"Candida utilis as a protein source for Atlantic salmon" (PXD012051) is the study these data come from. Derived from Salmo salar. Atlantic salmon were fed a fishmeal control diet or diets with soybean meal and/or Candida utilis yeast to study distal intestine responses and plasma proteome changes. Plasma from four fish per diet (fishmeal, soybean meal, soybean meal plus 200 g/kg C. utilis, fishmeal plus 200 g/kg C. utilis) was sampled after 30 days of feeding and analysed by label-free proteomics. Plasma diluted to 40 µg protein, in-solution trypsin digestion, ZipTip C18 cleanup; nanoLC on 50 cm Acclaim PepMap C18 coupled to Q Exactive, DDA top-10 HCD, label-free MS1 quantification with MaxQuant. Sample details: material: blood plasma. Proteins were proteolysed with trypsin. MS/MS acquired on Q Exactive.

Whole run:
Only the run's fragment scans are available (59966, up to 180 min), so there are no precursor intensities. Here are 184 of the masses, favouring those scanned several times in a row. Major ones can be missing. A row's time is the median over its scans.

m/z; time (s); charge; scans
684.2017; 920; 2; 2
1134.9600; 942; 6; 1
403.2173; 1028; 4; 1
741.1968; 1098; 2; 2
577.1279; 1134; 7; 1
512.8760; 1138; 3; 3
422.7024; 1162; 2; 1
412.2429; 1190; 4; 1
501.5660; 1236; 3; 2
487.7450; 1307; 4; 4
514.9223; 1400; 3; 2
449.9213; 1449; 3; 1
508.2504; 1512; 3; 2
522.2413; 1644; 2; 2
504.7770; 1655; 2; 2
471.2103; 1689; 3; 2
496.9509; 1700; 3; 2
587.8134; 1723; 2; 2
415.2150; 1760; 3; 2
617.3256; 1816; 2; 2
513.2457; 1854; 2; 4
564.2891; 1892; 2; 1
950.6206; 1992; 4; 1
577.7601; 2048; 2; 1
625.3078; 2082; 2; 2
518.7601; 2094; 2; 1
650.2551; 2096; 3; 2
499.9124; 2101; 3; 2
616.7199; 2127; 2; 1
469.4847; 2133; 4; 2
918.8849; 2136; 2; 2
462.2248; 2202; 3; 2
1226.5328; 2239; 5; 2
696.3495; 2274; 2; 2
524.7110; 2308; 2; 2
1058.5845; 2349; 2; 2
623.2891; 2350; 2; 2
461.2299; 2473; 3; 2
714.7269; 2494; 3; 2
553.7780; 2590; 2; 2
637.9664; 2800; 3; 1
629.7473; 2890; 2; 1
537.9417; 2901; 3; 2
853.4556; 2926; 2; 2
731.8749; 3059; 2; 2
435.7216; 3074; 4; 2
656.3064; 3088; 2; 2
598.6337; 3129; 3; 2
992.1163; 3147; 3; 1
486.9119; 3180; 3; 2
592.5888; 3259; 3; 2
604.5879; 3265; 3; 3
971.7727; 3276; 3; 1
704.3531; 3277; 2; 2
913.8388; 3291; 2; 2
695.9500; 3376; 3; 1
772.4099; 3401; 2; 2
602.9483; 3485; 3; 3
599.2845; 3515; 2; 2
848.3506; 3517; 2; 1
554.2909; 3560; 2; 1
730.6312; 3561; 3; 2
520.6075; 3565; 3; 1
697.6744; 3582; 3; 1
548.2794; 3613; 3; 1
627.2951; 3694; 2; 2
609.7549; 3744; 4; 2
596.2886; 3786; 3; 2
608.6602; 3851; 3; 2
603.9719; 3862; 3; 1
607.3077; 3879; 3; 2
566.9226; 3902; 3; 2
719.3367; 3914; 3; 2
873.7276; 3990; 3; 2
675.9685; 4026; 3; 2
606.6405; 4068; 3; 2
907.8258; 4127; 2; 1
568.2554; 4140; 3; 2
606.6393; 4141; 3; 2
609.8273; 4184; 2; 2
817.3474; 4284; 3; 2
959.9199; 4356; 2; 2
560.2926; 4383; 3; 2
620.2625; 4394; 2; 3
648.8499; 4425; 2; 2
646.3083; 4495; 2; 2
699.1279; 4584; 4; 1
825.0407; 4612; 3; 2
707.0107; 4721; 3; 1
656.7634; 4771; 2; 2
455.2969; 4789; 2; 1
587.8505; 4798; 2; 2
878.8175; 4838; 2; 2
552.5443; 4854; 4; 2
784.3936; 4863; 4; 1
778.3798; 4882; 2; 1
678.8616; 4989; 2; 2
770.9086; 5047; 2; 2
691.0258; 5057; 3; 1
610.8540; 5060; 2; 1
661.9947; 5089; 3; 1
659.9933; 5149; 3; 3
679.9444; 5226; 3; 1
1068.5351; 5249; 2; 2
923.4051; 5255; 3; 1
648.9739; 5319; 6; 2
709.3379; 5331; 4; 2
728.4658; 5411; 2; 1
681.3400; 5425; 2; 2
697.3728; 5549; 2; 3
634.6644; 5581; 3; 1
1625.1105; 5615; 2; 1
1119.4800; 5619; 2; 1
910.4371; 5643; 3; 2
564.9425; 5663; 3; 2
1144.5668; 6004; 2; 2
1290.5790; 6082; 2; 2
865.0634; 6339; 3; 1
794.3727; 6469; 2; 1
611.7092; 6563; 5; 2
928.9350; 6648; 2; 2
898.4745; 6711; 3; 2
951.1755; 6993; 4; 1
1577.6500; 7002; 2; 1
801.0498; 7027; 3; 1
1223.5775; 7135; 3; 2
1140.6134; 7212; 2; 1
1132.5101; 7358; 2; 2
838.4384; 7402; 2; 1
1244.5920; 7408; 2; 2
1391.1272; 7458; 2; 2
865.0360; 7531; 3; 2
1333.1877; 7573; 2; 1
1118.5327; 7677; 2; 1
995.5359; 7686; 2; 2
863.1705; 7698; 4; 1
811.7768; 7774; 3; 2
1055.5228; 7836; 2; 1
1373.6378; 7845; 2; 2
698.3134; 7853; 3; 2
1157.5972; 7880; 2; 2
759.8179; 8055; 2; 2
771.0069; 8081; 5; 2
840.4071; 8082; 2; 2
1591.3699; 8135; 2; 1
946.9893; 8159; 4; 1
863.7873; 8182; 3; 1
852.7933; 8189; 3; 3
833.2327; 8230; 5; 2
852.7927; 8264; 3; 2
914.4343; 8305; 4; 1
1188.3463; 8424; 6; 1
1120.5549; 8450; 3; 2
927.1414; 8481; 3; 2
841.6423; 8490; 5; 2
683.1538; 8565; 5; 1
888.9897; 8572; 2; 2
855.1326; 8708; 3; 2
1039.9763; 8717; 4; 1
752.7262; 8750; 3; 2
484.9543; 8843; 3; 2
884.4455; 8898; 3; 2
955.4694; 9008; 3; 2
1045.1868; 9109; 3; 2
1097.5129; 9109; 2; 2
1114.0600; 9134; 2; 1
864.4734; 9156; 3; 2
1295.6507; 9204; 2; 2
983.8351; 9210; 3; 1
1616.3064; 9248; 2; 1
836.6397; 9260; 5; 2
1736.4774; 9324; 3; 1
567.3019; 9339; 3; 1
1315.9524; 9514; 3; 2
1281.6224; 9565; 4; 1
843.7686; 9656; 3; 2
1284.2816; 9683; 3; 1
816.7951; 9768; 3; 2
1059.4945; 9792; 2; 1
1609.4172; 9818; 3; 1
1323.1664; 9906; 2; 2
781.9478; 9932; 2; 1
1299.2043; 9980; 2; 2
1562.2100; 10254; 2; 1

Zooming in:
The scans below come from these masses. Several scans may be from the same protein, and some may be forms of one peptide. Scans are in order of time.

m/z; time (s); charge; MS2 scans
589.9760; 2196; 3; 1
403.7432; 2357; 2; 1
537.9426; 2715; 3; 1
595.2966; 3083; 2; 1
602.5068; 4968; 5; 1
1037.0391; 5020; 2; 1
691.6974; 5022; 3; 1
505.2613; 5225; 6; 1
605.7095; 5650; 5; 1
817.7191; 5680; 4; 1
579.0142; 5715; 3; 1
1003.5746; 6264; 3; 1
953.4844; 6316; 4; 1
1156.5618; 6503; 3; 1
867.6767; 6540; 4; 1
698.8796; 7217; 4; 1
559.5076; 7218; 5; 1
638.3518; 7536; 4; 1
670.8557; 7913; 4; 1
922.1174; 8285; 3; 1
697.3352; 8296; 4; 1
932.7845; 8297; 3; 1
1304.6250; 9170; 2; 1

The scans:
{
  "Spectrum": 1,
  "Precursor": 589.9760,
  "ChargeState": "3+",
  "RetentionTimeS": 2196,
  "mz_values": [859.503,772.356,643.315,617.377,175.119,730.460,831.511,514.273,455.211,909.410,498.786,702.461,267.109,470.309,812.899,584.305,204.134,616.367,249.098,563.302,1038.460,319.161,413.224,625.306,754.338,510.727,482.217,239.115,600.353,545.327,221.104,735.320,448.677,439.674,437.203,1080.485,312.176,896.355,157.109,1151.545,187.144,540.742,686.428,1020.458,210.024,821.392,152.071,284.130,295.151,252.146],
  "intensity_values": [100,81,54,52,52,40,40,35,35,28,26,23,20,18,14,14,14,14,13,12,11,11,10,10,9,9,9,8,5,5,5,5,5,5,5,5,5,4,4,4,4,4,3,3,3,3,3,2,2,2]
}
Peaks accounted for: 157.109 (y1-H2O+), 175.119 (y1+), 221.104 (internal-TH-H2O), 239.115 (internal-TH), 249.098 (internal-EH-H2O), 267.109 (internal-EH), 295.151 (y2-NH3+), 312.176 (y2+), 413.224 (y3+), 455.211 (y7++), 470.309 (b4+), 498.786 (b8++), 510.727 (y8-H2O++), 514.273 (y4+), 563.302 (b9++), 584.305 (precursor-NH3+++), 600.353 (b5-NH3+), 617.377 (b5+), 625.306 (y5-H2O+), 643.315 (y5+), 702.461 (a6+), 730.460 (b6+), 772.356 (y6+), 831.511 (a7+), 859.503 (b7+), 909.410 (y7+), 1020.458 (y8-H2O+), 1038.460 (y8+), 1151.545 (y9+)
Sequences that fit:
1) RVTLFLEHEETTHR (99%)
Source protein: Complement C4 (LOC106573398, A0ABM3EVL7)

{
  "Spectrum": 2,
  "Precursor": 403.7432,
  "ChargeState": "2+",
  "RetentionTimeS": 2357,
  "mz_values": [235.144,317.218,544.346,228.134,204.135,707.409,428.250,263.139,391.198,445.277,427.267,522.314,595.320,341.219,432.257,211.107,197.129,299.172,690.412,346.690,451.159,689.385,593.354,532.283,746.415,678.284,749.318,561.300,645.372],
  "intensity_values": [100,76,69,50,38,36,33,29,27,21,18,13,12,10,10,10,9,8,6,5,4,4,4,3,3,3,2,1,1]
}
Peaks accounted for: 204.135 (y2+), 228.134 (internal-VQ), 235.144 (a2+), 263.139 (b2+), 299.172 (internal-QLG), 317.218 (y3+), 341.219 (internal-VQL), 391.198 (internal-YVQ), 427.267 (y4-H2O+), 428.250 (y4-NH3+), 445.277 (y4+), 544.346 (y5+), 707.409 (y6+)
Sequences that fit:
1) VYVQLGK (99%)
Source protein: Complement C4 (LOC106573398, A0ABM3EVL7)

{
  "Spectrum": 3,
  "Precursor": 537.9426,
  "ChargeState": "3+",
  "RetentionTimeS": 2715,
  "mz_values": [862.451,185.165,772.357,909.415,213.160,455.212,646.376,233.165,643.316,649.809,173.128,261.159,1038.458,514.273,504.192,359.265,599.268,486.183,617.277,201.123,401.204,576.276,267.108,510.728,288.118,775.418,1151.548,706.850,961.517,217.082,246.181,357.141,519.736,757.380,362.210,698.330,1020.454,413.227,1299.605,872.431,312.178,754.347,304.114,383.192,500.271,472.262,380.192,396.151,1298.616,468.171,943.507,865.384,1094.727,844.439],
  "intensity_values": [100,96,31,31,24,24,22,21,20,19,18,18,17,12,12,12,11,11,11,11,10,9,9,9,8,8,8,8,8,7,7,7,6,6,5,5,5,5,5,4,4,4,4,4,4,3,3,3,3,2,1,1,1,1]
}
Relative to scan 1, the neutral mass is about 156.10 Da lighter. Recurring here: scan 1's y3+, y4+, y5+, y6+, y7+, y7++, y8+ and y9+.
Peaks accounted for: 173.128 (a2+), 201.123 (b2+), 312.178 (y2+), 362.210 (internal-TLF), 380.192 (internal-LEH), 396.151 (internal-EHE), 413.227 (y3+), 455.212 (y7++), 510.728 (y8-H2O++), 514.273 (y4+), 519.736 (y8++), 576.276 (y9++), 643.316 (y5+), 649.809 (y10++), 754.347 (y6-H2O+), 772.357 (y6+), 909.415 (y7+), 1020.454 (y8-H2O+), 1038.458 (y8+), 1151.548 (y9+), 1298.616 (y10+)
Sequences that fit:
1) VTLFLEHEETTHR (99%)
Source protein: Complement C4 (LOC106573398, A0ABM3EVL7)

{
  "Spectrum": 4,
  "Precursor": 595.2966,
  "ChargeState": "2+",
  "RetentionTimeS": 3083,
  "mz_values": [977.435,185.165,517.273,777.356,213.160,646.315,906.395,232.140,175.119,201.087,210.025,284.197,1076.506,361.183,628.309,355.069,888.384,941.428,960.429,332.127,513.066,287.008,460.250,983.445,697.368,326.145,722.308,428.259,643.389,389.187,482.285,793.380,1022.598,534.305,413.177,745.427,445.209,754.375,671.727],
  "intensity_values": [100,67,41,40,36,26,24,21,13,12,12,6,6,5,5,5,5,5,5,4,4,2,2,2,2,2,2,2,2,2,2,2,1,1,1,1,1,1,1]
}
Peaks accounted for: 175.119 (y1+), 185.165 (a2+), 201.087 (internal-AE), 213.160 (b2+), 232.140 (y2+), 284.197 (b3+), 332.127 (internal-AEM), 361.183 (y3+), 460.250 (y4+), 517.273 (y5+), 628.309 (y6-H2O+), 646.315 (y6+), 777.356 (y7+), 888.384 (y8-H2O+), 906.395 (y8+), 977.435 (y9+), 1076.506 (y10+)
Sequences that fit:
1) LVAEMEGVEGR (99%)
Source protein: Complement C4 (LOC106573398, A0ABM3EVL7)

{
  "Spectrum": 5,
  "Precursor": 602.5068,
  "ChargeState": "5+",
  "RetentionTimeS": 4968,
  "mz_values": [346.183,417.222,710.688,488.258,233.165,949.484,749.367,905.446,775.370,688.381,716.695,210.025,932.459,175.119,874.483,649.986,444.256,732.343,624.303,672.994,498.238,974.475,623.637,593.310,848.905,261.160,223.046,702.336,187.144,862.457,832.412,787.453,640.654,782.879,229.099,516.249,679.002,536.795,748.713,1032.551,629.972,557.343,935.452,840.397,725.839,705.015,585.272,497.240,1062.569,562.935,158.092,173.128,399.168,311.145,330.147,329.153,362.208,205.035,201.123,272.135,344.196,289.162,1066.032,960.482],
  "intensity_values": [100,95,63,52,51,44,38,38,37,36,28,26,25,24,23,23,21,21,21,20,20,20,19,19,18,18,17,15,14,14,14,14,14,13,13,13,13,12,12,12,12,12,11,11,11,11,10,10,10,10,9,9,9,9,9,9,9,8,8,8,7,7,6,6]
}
Peaks accounted for: 158.092 (y1-NH3+), 173.128 (internal-IS-CO), 175.119 (y1+), 201.123 (internal-IS), 233.165 (a2+), 261.160 (b2+), 272.135 (y2-NH3+), 289.162 (y2+), 329.153 (y3-NH3+), 344.196 (b3-H2O+), 346.183 (y3+), 362.208 (b3+), 417.222 (y4+), 488.258 (y5+), 585.272 (y6-NH3+), 732.343 (y7-NH3+), 749.367 (y7+), 862.457 (y8+), 905.446 (b15++), 932.459 (y9-NH3+), 949.484 (y9+), 1062.569 (y10+)
Sequences that fit:
1) IFTLNHSMRPHNDVFHISIFNAAGNR (90%)
Source protein: Complement C4 (LOC106573398, A0ABM3EVL7)

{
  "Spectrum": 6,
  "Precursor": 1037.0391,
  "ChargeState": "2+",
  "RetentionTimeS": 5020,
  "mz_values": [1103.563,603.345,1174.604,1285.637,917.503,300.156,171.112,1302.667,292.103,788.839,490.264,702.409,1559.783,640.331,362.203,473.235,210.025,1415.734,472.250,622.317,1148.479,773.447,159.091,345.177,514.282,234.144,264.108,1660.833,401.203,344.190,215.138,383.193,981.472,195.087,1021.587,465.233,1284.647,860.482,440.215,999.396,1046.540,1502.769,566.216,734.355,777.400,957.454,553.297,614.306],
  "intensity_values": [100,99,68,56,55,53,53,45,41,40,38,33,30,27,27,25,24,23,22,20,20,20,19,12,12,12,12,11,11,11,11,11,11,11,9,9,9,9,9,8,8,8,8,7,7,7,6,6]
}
Peaks accounted for: 171.112 (b2+), 215.138 (internal-LT), 234.144 (y2+), 300.156 (b3+), 344.190 (y3-H2O+), 345.177 (y3-NH3+), 362.203 (y3+), 401.203 (internal-ELTG), 472.250 (y4-H2O+), 473.235 (y4-NH3+), 490.264 (y4+), 514.282 (b5+), 553.297 (b6-H2O+), 603.345 (y5+), 640.331 (b7-H2O+), 702.409 (y6+), 773.447 (y7+), 860.482 (y8+), 917.503 (y9+), 1046.540 (y10+), 1103.563 (y11+), 1174.604 (y12+), 1284.647 (y13-H2O+), 1285.637 (y13-NH3+), 1302.667 (y13+), 1415.734 (y14+), 1502.769 (y15+), 1559.783 (y16+), 1660.833 (y17+)
Sequences that fit:
1) GLELTGSIQAGEGSAVLQQSK (90%)
Source protein: Complement C4 (LOC106573398, A0ABM3EVL7)

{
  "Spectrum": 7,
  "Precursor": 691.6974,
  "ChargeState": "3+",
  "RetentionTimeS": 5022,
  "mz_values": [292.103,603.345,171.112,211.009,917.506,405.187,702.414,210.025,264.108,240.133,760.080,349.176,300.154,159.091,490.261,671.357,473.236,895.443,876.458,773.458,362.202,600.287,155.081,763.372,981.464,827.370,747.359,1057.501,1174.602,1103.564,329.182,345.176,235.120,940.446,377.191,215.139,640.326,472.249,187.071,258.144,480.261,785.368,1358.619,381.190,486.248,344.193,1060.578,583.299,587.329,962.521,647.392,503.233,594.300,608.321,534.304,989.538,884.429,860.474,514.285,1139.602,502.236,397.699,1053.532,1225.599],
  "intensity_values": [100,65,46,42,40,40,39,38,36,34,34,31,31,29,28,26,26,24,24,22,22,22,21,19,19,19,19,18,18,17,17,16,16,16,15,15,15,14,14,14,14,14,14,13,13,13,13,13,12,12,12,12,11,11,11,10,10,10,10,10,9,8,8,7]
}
The same neutral mass as scan 6, at another charge and at about the same time. The peaks in common include that scan's y4+, y5+, y6+, y7+, y8+, y9+, y11+ and y12+.
Peaks accounted for: 171.112 (b2+), 240.133 (internal-GSI-H2O), 258.144 (internal-GSI), 300.154 (b3+), 329.182 (internal-SIQ), 344.193 (y3-H2O+), 345.176 (y3-NH3+), 362.202 (y3+), 472.249 (y4-H2O+), 473.236 (y4-NH3+), 490.261 (y4+), 514.285 (b5+), 603.345 (y5+), 640.326 (b7-H2O+), 702.414 (y6+), 773.458 (y7+), 860.474 (y8+), 917.506 (y9+), 1103.564 (y11+), 1174.602 (y12+)
Sequences that fit:
1) GLELTGSIQAGEGSAVLQQSK (99%)
Source protein: Complement C4 (LOC106573398, A0ABM3EVL7)

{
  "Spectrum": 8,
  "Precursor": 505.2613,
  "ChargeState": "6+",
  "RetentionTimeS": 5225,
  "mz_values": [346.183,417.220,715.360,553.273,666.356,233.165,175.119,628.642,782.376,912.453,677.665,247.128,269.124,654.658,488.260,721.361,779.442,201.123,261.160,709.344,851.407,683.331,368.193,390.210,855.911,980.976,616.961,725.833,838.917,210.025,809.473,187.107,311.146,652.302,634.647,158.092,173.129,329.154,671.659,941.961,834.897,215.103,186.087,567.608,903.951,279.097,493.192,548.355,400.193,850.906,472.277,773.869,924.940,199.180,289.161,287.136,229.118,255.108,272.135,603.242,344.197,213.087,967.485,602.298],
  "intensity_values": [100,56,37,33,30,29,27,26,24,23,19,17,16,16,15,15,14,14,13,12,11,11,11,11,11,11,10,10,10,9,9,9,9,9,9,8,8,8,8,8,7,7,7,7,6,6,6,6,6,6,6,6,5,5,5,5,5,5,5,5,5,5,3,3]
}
Peaks accounted for: 158.092 (y1-NH3+), 175.119 (y1+), 233.165 (a2+), 261.160 (b2+), 272.135 (y2-NH3+), 289.161 (y2+), 329.154 (y3-NH3+), 344.197 (b3-H2O+), 346.183 (y3+), 400.193 (y4-NH3+), 417.220 (y4+), 488.260 (y5+), 602.298 (y6+), 773.869 (b13-NH3++), 782.376 (b13++)
Sequences that fit:
1) IFTLNHSMRPHNDVFH[Oxidation]ISIFNAAGNR at M+2 (50%)
2) IFTLNHSM[Oxidation]RPHNDVFHISIFNAAGNR at M+2 (30%)
3) another sequence or form (20%)
Source protein: Complement C4 (LOC106573398, A0ABM3EVL7), if the peptide is right

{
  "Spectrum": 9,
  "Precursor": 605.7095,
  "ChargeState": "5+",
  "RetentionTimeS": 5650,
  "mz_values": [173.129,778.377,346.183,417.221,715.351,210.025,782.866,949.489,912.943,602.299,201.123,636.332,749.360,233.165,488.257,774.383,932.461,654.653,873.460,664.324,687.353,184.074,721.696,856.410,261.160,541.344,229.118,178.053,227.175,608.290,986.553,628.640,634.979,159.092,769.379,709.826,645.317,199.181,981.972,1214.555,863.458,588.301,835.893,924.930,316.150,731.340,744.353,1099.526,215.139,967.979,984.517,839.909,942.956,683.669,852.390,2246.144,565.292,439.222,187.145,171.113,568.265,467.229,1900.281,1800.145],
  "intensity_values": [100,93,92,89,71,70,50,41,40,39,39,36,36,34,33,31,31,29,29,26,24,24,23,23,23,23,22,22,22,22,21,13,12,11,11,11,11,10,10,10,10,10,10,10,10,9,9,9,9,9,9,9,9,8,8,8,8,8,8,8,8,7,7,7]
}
Against scan 5, the neutral mass is about 16.01 Da heavier. The peaks in common include that scan's b2+, y3+, y4+, y5+, y7+ and y9+.
Peaks accounted for: 233.165 (a2+), 261.160 (b2+), 346.183 (y3+), 417.221 (y4+), 488.257 (y5+), 602.299 (y6+), 721.696 (b18+++), 749.360 (y7+), 839.909 (b14++), 932.461 (y9-NH3+), 949.489 (y9+), 981.972 (b16++), 1099.526 (b9-NH3+)
Sequences that fit:
1) IFTLNHSM[Oxidation]RPHNDVFHISIFNAAGNR (90%)
Source protein: Complement C4 (LOC106573398, A0ABM3EVL7)

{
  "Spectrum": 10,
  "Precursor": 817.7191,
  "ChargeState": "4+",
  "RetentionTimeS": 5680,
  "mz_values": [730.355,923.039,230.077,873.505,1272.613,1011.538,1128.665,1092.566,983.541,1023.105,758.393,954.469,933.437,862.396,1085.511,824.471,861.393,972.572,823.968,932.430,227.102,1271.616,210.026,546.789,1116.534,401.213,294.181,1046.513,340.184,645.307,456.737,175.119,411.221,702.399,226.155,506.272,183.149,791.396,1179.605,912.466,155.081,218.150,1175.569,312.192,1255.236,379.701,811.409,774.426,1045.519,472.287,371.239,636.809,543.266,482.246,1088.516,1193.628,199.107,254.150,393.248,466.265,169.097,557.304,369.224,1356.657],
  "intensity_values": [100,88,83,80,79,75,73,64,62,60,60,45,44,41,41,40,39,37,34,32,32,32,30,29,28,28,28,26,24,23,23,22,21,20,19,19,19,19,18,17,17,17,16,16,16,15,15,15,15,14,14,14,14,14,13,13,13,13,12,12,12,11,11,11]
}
Peaks accounted for: 175.119 (y1+), 254.150 (internal-PGV), 294.181 (internal-PLT-H2O), 312.192 (internal-PLT), 371.239 (y3+), 379.701 (b6++), 456.737 (b8++), 482.246 (b4+), 506.272 (b9++), 557.304 (y5+), 645.307 (b5+), 702.399 (b13-H2O++), 758.393 (b6+), 774.426 (y15++), 823.968 (y16++), 824.471 (y8+), 873.505 (y17++), 912.466 (b8+), 923.039 (y18++), 972.572 (y19++), 983.541 (a9+), 1011.538 (b9+), 1023.105 (y20++), 1179.605 (y12+)
Sequences that fit:
1) TRSHYIPGVPLTVVVVVRLPNGSPAVGEPVR at M+2 (99%)
Source protein: Complement C4 (LOC106573398, A0ABM3EVL7)

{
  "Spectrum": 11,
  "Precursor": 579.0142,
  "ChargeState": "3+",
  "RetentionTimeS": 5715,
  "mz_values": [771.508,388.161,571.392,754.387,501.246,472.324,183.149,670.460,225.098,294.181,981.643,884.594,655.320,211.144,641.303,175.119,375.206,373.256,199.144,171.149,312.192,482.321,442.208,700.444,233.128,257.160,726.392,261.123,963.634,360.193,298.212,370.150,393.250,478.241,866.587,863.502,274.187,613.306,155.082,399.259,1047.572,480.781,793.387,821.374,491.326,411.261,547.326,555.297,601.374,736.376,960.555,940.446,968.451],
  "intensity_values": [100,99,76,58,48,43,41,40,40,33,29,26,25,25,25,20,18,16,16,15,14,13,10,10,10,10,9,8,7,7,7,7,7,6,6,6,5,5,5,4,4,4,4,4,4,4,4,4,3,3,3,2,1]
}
Peaks accounted for: 155.082 (internal-PG), 171.149 (internal-VV-CO), 175.119 (y1+), 183.149 (internal-IP-CO), 199.144 (internal-VV), 211.144 (internal-IP), 225.098 (b2+), 257.160 (y2-NH3+), 274.187 (y2+), 294.181 (internal-PLT-H2O), 298.212 (internal-VVV), 312.192 (internal-PLT), 370.150 (b3-H2O+), 373.256 (y3+), 388.161 (b3+), 399.259 (internal-TVVV), 411.261 (internal-VPLT), 472.324 (y4+), 482.321 (y9-H2O++), 491.326 (y9++), 501.246 (b4+), 571.392 (y5+), 655.320 (b6+), 670.460 (y6+), 726.392 (a7+), 736.376 (b7-H2O+), 754.387 (b7+), 771.508 (y7+), 866.587 (y8-H2O+), 884.594 (y8+), 963.634 (y9-H2O+), 981.643 (y9+)
Sequences that fit:
1) SHYIPGVPLTVVVVVR (99%)
Source protein: Complement C4 (LOC106573398, A0ABM3EVL7)

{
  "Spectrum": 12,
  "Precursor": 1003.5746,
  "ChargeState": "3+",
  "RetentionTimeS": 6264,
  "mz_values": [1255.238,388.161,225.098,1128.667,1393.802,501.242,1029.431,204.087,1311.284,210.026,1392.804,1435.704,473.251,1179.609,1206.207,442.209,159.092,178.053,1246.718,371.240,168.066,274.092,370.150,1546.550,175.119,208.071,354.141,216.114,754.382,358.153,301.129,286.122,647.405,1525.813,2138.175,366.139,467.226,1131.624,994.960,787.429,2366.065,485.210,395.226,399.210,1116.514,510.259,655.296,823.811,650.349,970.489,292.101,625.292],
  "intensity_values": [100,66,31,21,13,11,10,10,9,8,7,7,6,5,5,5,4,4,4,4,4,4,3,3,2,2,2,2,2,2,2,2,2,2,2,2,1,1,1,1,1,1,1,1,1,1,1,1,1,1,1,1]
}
Against scan 11, this peptide measures about 1273.68 Da heavier. Shared peaks include that scan's b2+, b3+, b4+, b7+ and y1+.
Peaks accounted for: 175.119 (y1+), 225.098 (b2+), 301.129 (internal-HY), 370.150 (b3-H2O+), 371.240 (y3+), 388.161 (b3+), 473.251 (a4+), 501.242 (b4+), 754.382 (b7+), 1179.609 (y12+), 1206.207 (y24++), 1246.718 (b25-NH3++), 1311.284 (y26++), 1392.804 (y27++)
Sequences that fit:
1) SHYIPGVPLTVVVVVRLPNGSPAVGEPVR (90%)
Source protein: Complement C4 (LOC106573398, A0ABM3EVL7)

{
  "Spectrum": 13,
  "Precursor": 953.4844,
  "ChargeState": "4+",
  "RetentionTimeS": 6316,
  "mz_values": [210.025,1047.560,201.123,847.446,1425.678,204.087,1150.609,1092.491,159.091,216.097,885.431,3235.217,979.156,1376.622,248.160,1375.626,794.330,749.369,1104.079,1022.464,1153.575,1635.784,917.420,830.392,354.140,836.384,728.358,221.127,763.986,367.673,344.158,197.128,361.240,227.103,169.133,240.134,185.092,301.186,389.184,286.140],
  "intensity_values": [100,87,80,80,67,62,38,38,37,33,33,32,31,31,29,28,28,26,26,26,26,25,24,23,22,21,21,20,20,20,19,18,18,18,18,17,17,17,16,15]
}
Peaks accounted for: 159.091 (immonium W), 216.097 (b2+), 248.160 (y2+), 344.158 (b3+), 361.240 (y3+), 847.446 (y7+), 885.431 (b8+), 1022.464 (b9+), 1047.560 (y9+), 1150.609 (y20++)
Sequences that fit:
1) TNQQGAVWHDFNLPN[Deamidated]LDRDITVEVTVDDQKITK (45%)
2) TNQQGAVWHDFNLPNLDRDITVEVTVDDQKITK at M+1 (40%)
3) another sequence or form (15%)
Source protein: Complement C4 (LOC106573398, A0ABM3EVL7)

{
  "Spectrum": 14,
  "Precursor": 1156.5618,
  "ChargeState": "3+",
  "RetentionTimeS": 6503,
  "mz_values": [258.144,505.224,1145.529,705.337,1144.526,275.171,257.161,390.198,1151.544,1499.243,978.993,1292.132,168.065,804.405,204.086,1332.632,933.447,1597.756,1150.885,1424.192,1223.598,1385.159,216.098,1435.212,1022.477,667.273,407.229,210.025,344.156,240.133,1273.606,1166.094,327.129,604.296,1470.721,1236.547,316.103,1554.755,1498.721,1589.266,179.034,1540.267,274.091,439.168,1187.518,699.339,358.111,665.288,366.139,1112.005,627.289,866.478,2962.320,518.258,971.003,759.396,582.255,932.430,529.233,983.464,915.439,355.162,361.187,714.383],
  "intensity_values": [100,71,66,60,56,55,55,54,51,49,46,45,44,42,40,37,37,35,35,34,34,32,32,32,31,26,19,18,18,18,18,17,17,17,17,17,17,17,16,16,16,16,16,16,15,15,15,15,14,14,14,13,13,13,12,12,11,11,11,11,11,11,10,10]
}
Peaks accounted for: 216.098 (b2+), 257.161 (y2-H2O+), 258.144 (y2-NH3+), 275.171 (y2+), 327.129 (b3-NH3+), 344.156 (b3+), 390.198 (y3+), 439.168 (internal-WHD), 505.224 (y4+), 529.233 (b5+), 582.255 (b6-H2O+), 604.296 (y5+), 699.339 (b7+), 705.337 (y6+), 759.396 (y13++), 804.405 (y7+), 915.439 (y8-H2O+), 933.447 (y8+), 978.993 (y17++), 1022.477 (b9+), 1150.885 (precursor-NH3+++), 1166.094 (y20++), 1223.598 (y21++), 1292.132 (y22++), 1332.632 (b23++), 1385.159 (y23++), 1424.192 (b25-NH3++), 1498.721 (y26++)
Sequences that fit:
1) TNQQGAVWHDFNLPNLDRDITVEVTVDDQK (99%)
Source protein: Complement C4 (LOC106573398, A0ABM3EVL7)

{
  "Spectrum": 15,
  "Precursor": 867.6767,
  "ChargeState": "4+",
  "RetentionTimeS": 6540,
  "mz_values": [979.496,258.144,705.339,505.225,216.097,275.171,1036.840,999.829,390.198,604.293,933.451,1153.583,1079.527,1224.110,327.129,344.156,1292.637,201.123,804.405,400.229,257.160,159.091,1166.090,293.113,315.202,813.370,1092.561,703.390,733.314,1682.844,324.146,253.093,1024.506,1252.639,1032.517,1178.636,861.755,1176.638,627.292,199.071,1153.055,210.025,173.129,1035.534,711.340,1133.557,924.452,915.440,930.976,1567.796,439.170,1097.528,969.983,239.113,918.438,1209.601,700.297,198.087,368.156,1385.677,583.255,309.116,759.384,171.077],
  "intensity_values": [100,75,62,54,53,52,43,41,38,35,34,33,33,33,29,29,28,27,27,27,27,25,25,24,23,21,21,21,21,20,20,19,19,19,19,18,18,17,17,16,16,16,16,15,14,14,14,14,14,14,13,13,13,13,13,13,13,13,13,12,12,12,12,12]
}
Same neutral mass as scan 14, at another charge. The peaks in common include that scan's y3+, y4+, y5+, y6+, y7+, y8+, y13++ and y20++.
Peaks accounted for: 159.091 (immonium W), 173.129 (internal-TV-CO), 198.087 (b2-H2O+), 199.071 (b2-NH3+), 201.123 (internal-TV), 216.097 (b2+), 253.093 (internal-HD), 257.160 (y2-H2O+), 258.144 (y2-NH3+), 275.171 (y2+), 324.146 (internal-WH), 327.129 (b3-NH3+), 344.156 (b3+), 390.198 (y3+), 439.170 (internal-WHD), 505.225 (y4+), 583.255 (b6-NH3+), 604.293 (y5+), 705.339 (y6+), 711.340 (internal-PNLDRD), 759.384 (y13++), 804.405 (y7+), 861.755 (y22+++), 915.440 (y8-H2O+), 918.438 (b16++), 933.451 (y8+), 969.983 (y17-H2O++), 1032.517 (y9+), 1035.534 (y18++), 1092.561 (y19++), 1133.557 (y10+), 1166.090 (y20++)
Sequences that fit:
1) TNQQGAVWHDFNLPNLDRDITVEVTVDDQK (99%)
Source protein: Complement C4 (LOC106573398, A0ABM3EVL7)

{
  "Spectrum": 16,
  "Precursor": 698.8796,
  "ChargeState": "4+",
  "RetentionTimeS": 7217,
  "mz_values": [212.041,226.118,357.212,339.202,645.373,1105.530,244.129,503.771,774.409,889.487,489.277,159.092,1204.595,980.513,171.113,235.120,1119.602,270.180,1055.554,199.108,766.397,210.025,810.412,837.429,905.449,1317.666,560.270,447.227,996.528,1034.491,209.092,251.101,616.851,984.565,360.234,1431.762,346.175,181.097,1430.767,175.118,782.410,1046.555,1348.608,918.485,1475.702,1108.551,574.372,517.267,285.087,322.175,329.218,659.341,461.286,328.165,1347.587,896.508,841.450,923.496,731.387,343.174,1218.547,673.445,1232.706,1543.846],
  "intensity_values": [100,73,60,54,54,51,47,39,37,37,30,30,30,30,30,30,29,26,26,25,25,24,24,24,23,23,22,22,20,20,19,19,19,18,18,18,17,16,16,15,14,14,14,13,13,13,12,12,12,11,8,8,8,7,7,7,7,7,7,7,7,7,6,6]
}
Peaks accounted for: 171.113 (internal-VA), 181.097 (internal-PT-H2O), 199.108 (internal-PT), 226.118 (b2-H2O+), 235.120 (internal-PH), 244.129 (b2+), 328.165 (internal-PTF-H2O), 329.218 (a3+), 339.202 (b3-H2O+), 343.174 (internal-EGR), 346.175 (internal-PTF), 357.212 (b3+), 360.234 (y3+), 461.286 (internal-PHLL), 489.277 (y4+), 560.270 (internal-PTFVD), 574.372 (internal-PHLLL), 645.373 (y6+), 659.341 (y12++), 774.409 (y7+), 889.487 (y16++), 905.449 (y8+), 996.528 (y18++), 1034.491 (y9+), 1105.530 (y10+), 1119.602 (y20++), 1204.595 (y11+), 1430.767 (y13+), 1431.762 (y13+ 13C), 1543.846 (y14+)
Sequences that fit:
1) DKLPTFVDVPHLLLVAEMEGVEGRK (99%)
Source protein: Complement C4 (LOC106573398, A0ABM3EVL7)

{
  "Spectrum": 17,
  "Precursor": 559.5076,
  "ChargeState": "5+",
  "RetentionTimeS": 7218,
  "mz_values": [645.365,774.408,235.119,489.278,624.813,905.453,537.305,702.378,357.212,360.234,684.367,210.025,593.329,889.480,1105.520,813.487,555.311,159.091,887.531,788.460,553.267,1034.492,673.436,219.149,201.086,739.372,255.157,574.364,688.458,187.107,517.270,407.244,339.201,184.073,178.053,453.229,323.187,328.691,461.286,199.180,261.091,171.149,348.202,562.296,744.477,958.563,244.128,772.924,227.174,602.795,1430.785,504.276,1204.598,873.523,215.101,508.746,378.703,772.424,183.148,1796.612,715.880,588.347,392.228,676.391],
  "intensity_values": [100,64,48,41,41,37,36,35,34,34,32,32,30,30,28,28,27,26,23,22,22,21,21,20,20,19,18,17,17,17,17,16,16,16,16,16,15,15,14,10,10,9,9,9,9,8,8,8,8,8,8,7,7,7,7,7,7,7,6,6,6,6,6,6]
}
Peaks accounted for: 187.107 (internal-VD-CO), 199.180 (internal-LL-CO), 201.086 (internal-AE), 215.101 (internal-VD), 227.174 (internal-LL), 235.119 (internal-PH), 244.128 (b2+), 261.091 (internal-EM), 323.187 (y6++), 339.201 (b3-H2O+), 348.202 (internal-PHL), 357.212 (b3+), 360.234 (y3+), 378.703 (y7-H2O++), 392.228 (b7-H2O++), 453.229 (y8++), 461.286 (internal-PHLL), 489.278 (y4+), 508.746 (y9-H2O++), 537.305 (b5-H2O+), 553.267 (y10++), 555.311 (b5+), 588.347 (y5+), 593.329 (y16+++), 602.795 (y11++), 645.365 (y6+), 673.436 (internal-PHLLLV), 684.367 (b6-H2O+), 702.378 (b6+), 715.880 (y13++), 772.424 (y14++), 772.924 (y14++ 13C), 774.408 (y7+), 889.480 (y16++), 905.453 (y8+), 1034.492 (y9+), 1105.520 (y10+), 1204.598 (y11+)
Sequences that fit:
1) DKLPTFVDVPHLLLVAEMEGVEGRK at M+1 (99%)
Source protein: Complement C4 (LOC106573398, A0ABM3EVL7)

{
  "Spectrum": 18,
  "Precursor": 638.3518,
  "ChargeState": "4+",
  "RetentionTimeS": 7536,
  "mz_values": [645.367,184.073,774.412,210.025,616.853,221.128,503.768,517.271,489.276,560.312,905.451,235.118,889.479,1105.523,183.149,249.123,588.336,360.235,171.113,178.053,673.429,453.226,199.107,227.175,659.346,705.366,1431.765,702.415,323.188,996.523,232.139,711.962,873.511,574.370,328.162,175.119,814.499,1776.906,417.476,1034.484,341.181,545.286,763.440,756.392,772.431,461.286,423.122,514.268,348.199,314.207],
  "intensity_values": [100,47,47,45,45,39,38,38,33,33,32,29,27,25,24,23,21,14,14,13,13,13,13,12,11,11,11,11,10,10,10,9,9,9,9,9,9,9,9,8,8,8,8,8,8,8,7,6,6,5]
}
Peaks accounted for: 171.113 (internal-VA), 183.149 (a2+), 199.107 (internal-PT), 221.128 (internal-TF-CO), 227.175 (internal-LL), 235.118 (internal-PH), 249.123 (internal-TF), 323.188 (y6++), 348.199 (internal-PHL), 360.235 (y3+), 453.226 (y8++), 461.286 (internal-PHLL), 489.276 (y4+), 503.768 (b9++), 560.312 (b10++), 574.370 (internal-PHLLL), 588.336 (y5+), 616.853 (b11++), 645.367 (y6+), 659.346 (y12++), 756.392 (y7-H2O+), 772.431 (b7+), 774.412 (y7+), 889.479 (y16++), 905.451 (y8+), 996.523 (y18++), 1034.484 (y9+), 1105.523 (y10+)
Sequences that fit:
1) LPTFVDVPHLLLVAEMEGVEGRK at M+1 (99%)
Source protein: Complement C4 (LOC106573398, A0ABM3EVL7)

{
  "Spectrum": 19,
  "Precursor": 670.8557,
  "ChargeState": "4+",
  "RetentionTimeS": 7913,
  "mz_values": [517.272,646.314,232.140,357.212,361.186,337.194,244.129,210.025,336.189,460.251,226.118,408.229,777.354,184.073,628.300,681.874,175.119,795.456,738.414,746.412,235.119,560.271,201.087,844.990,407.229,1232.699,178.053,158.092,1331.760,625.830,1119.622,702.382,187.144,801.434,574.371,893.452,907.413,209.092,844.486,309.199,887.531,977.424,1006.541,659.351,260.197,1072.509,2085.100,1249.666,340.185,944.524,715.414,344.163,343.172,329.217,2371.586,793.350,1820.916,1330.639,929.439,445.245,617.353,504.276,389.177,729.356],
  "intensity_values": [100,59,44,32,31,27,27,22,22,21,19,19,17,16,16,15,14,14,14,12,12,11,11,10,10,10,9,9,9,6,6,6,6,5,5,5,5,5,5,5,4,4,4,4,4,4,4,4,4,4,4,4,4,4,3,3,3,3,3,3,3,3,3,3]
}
Against scan 16, this peptide measures about 112.10 Da lighter. Recurring here: that scan's b2+ and b3+. Shifted by that mass: that scan's y8+ to 793.350 (y7+ here).
Peaks accounted for: 158.092 (y1-NH3+), 175.119 (y1+), 201.087 (internal-AE), 226.118 (b2-H2O+), 232.140 (y2+), 235.119 (internal-PH), 244.129 (b2+), 329.217 (a3+), 340.185 (b3-NH3+), 343.172 (y3-H2O+), 357.212 (b3+), 361.186 (y3+), 445.245 (internal-PTFV), 460.251 (y4+), 517.272 (y5+), 560.271 (internal-PTFVD), 574.371 (internal-PHLLL), 628.300 (y6-H2O+), 646.314 (y6+), 681.874 (b12++), 702.382 (b6+), 729.356 (y7-CH4SO+), 738.414 (b13++), 793.350 (y7+), 844.486 (b15++), 944.524 (b17++), 1249.666 (b11+)
Sequences that fit:
1) DKLPTFVDVPHLLLVAEM[Oxidation]EGVEGR (99%)
Source protein: Complement C4 (LOC106573398, A0ABM3EVL7)

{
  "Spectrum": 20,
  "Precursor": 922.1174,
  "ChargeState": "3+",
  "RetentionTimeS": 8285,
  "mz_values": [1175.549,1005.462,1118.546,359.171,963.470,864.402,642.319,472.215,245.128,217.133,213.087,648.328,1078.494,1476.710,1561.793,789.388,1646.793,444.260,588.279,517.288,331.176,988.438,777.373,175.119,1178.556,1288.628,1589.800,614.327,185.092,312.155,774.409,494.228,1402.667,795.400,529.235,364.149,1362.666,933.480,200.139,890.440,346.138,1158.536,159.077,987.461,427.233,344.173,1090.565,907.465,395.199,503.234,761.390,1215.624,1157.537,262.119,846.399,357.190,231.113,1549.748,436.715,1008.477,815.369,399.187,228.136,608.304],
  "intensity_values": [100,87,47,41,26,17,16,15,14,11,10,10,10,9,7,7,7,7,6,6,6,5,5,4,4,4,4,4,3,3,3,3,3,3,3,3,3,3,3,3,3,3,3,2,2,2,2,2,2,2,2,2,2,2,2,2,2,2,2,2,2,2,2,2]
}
Peaks accounted for: 175.119 (y1+), 185.092 (internal-PD-CO), 200.139 (internal-NI-CO), 213.087 (internal-PD), 217.133 (internal-PF-CO), 228.136 (internal-NI), 245.128 (internal-PF), 262.119 (internal-FN), 312.155 (internal-PDV), 344.173 (y2-NH3+), 346.138 (internal-FTD-H2O), 357.190 (b3+), 359.171 (internal-PFN), 364.149 (internal-FTD), 395.199 (b7++), 399.187 (internal-PDVS), 436.715 (b8-H2O++), 472.215 (b4+), 494.228 (b9-H2O++), 503.234 (b9++), 517.288 (y4+), 529.235 (b5+), 588.279 (y10++), 608.304 (b11++), 614.327 (a6+), 642.319 (b6+), 648.328 (y5+), 761.390 (a7+), 777.373 (y6+), 789.388 (b7+), 795.400 (b14++), 846.399 (y7-H2O+), 864.402 (y7+), 890.440 (b8+), 963.470 (y8+), 988.438 (b9-NH3+), 1005.462 (b9+), 1078.494 (y9+), 1118.546 (b10+), 1157.537 (y10-H2O+), 1158.536 (y10-H2O+ 13C), 1175.549 (y10+), 1288.628 (y11+), 1362.666 (b12+), 1402.667 (y12+), 1476.710 (b13+), 1549.748 (y13+), 1561.793 (a14+), 1589.800 (b14+), 1646.793 (y14+)
Sequences that fit:
1) RAEDGIFTDIPFNIPDVSEMGVWR (99%)
Source protein: Complement C4 (LOC106573398, A0ABM3EVL7)

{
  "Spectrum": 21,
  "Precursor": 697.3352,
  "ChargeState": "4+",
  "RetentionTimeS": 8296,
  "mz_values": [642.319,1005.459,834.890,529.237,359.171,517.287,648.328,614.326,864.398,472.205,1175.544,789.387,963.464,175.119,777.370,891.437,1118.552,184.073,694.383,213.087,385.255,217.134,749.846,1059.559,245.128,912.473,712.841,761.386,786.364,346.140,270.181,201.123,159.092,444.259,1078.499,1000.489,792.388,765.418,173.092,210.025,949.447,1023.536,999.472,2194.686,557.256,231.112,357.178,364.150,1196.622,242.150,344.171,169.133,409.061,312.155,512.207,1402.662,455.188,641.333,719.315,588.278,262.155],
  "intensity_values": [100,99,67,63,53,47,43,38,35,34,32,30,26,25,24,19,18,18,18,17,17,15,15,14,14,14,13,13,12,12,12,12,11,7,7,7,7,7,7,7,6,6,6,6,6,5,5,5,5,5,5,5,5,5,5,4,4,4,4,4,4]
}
Peaks accounted for: none
Sequences that fit: no peptide assigned

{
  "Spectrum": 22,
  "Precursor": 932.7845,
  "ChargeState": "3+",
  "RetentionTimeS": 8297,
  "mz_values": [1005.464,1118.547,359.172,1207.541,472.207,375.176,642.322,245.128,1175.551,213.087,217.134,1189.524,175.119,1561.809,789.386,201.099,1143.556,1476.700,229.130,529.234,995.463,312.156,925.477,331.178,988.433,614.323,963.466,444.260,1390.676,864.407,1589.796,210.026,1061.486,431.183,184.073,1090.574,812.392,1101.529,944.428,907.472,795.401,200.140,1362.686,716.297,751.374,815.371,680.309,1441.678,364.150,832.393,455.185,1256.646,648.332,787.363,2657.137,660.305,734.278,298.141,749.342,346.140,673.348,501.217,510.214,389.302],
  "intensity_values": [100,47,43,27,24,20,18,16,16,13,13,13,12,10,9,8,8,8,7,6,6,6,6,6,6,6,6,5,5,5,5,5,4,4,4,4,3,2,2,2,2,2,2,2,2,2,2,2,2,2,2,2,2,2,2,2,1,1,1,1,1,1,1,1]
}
Against scan 20, the neutral mass is about 32.00 Da heavier. Shared peaks include that scan's b7+, b9+, b10+, b12+, b13+, b14+, b14++ and y1+. Shifted by that mass: scan 20's y8+ to 995.463, y10+ to 1207.541.
Peaks accounted for: 175.119 (y1+), 213.087 (internal-PD), 217.134 (internal-PF-CO), 245.128 (internal-PF), 312.156 (internal-PDV), 346.140 (internal-FTD-H2O), 359.172 (internal-PFN), 364.150 (internal-FTD), 455.185 (b4-NH3+), 472.207 (b4+), 529.234 (b5+), 614.323 (a6+), 642.322 (b6+), 680.309 (y5+), 789.386 (b7+), 795.401 (b14++), 832.393 (y7-CH4SO+), 988.433 (b9-NH3+), 995.463 (y8+), 1005.464 (b9+), 1101.529 (b10-NH3+), 1118.547 (b10+), 1189.524 (y10-H2O+), 1207.541 (y10+), 1362.686 (b12+), 1476.700 (b13+), 1561.809 (a14+), 1589.796 (b14+)
Sequences that fit:
1) RAEDGIFTDIPFNIPDVSEM[Oxidation]GVW[Oxidation]R (70%)
2) another sequence or form (30%)
Source protein: Complement C4 (LOC106573398, A0ABM3EVL7), if the peptide is right

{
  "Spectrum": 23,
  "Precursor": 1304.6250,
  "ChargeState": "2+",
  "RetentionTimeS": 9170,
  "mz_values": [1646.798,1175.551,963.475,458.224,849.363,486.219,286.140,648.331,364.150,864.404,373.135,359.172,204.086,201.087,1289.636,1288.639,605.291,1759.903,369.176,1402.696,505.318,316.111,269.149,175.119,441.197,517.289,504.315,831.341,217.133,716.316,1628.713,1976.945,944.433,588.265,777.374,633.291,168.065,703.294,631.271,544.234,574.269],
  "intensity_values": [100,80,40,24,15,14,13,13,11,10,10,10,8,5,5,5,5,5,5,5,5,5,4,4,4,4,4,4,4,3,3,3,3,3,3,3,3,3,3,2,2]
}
Compared with scan 20, the neutral mass is about 156.09 Da lighter. Shared peaks include that scan's y4+, y5+, y6+, y7+, y8+, y10+, y11+ and y14+. Shifted by that mass: that scan's b4+ to 316.111 (b3+ here), b5+ to 373.135 (b4+ here), b6+ to 486.219 (b5+ here), b7+ to 633.291 (b6+ here), b9+ to 849.363 (b8+ here).
Peaks accounted for: 175.119 (y1+), 201.087 (b2+), 286.140 (internal-DGI), 316.111 (b3+), 359.172 (internal-PFN), 364.150 (internal-FTD), 373.135 (b4+), 458.224 (a5+), 486.219 (b5+), 517.289 (y4+), 605.291 (a6+), 633.291 (b6+), 648.331 (y5+), 777.374 (y6+), 849.363 (b8+), 864.404 (y7+), 944.433 (b9-H2O+), 963.475 (y8+), 1175.551 (y10+), 1288.639 (y11+), 1289.636 (y11+ 13C), 1646.798 (y14+), 1759.903 (y15+)
Sequences that fit:
1) AEDGIFTDIPFNIPDVSEMGVWR (99%)
Source protein: Complement C4 (LOC106573398, A0ABM3EVL7)

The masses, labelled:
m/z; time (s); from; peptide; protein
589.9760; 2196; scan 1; RVTLFLEHEETTHR; Complement C4 (A0ABM3EVL7)
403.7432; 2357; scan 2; VYVQLGK; Complement C4 (A0ABM3EVL7)
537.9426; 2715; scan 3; VTLFLEHEETTHR; Complement C4 (A0ABM3EVL7)
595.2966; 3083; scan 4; LVAEMEGVEGR; Complement C4 (A0ABM3EVL7)
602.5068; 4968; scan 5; IFTLNHSMRPHNDVFHISIFNAAGNR; Complement C4 (A0ABM3EVL7)
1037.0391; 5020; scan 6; GLELTGSIQAGEGSAVLQQSK; Complement C4 (A0ABM3EVL7)
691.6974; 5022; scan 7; GLELTGSIQAGEGSAVLQQSK; Complement C4 (A0ABM3EVL7)
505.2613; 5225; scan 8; IFTLNHSMRPHNDVFH[Oxidation]ISIFNAAGNR at M+2 (uncertain); Complement C4 (A0ABM3EVL7), if the peptide is right
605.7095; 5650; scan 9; IFTLNHSM[Oxidation]RPHNDVFHISIFNAAGNR; Complement C4 (A0ABM3EVL7)
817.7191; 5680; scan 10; TRSHYIPGVPLTVVVVVRLPNGSPAVGEPVR at M+2; Complement C4 (A0ABM3EVL7)
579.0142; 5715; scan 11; SHYIPGVPLTVVVVVR; Complement C4 (A0ABM3EVL7)
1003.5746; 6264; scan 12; SHYIPGVPLTVVVVVRLPNGSPAVGEPVR; Complement C4 (A0ABM3EVL7)
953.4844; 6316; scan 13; TNQQGAVWHDFNLPN[Deamidated]LDRDITVEVTVDDQKITK (uncertain); Complement C4 (A0ABM3EVL7)
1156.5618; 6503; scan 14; TNQQGAVWHDFNLPNLDRDITVEVTVDDQK; Complement C4 (A0ABM3EVL7)
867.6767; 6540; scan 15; TNQQGAVWHDFNLPNLDRDITVEVTVDDQK; Complement C4 (A0ABM3EVL7)
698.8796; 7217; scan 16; DKLPTFVDVPHLLLVAEMEGVEGRK; Complement C4 (A0ABM3EVL7)
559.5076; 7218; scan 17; DKLPTFVDVPHLLLVAEMEGVEGRK at M+1; Complement C4 (A0ABM3EVL7)
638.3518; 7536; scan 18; LPTFVDVPHLLLVAEMEGVEGRK at M+1; Complement C4 (A0ABM3EVL7)
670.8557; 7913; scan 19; DKLPTFVDVPHLLLVAEM[Oxidation]EGVEGR; Complement C4 (A0ABM3EVL7)
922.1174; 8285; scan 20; RAEDGIFTDIPFNIPDVSEMGVWR; Complement C4 (A0ABM3EVL7)
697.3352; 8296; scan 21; unknown; -
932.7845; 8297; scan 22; RAEDGIFTDIPFNIPDVSEM[Oxidation]GVW[Oxidation]R (uncertain); Complement C4 (A0ABM3EVL7), if the peptide is right
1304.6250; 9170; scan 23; AEDGIFTDIPFNIPDVSEMGVWR; Complement C4 (A0ABM3EVL7)

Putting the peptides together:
- Scans 1, 2, 3, 4, 5, 6, 7, 9, 10, 11, 12, 13, 14, 15, 16, 17, 18, 19, 20 and 23: 16 peptides of Complement C4 (LOC106573398, A0ABM3EVL7). These scans cover residues 40-46, 52-65, 90-114, 146-171, 178-201, 289-309, 367-397 and 412-444 of its 1724 residues. Scans 8 and 22 may belong here too.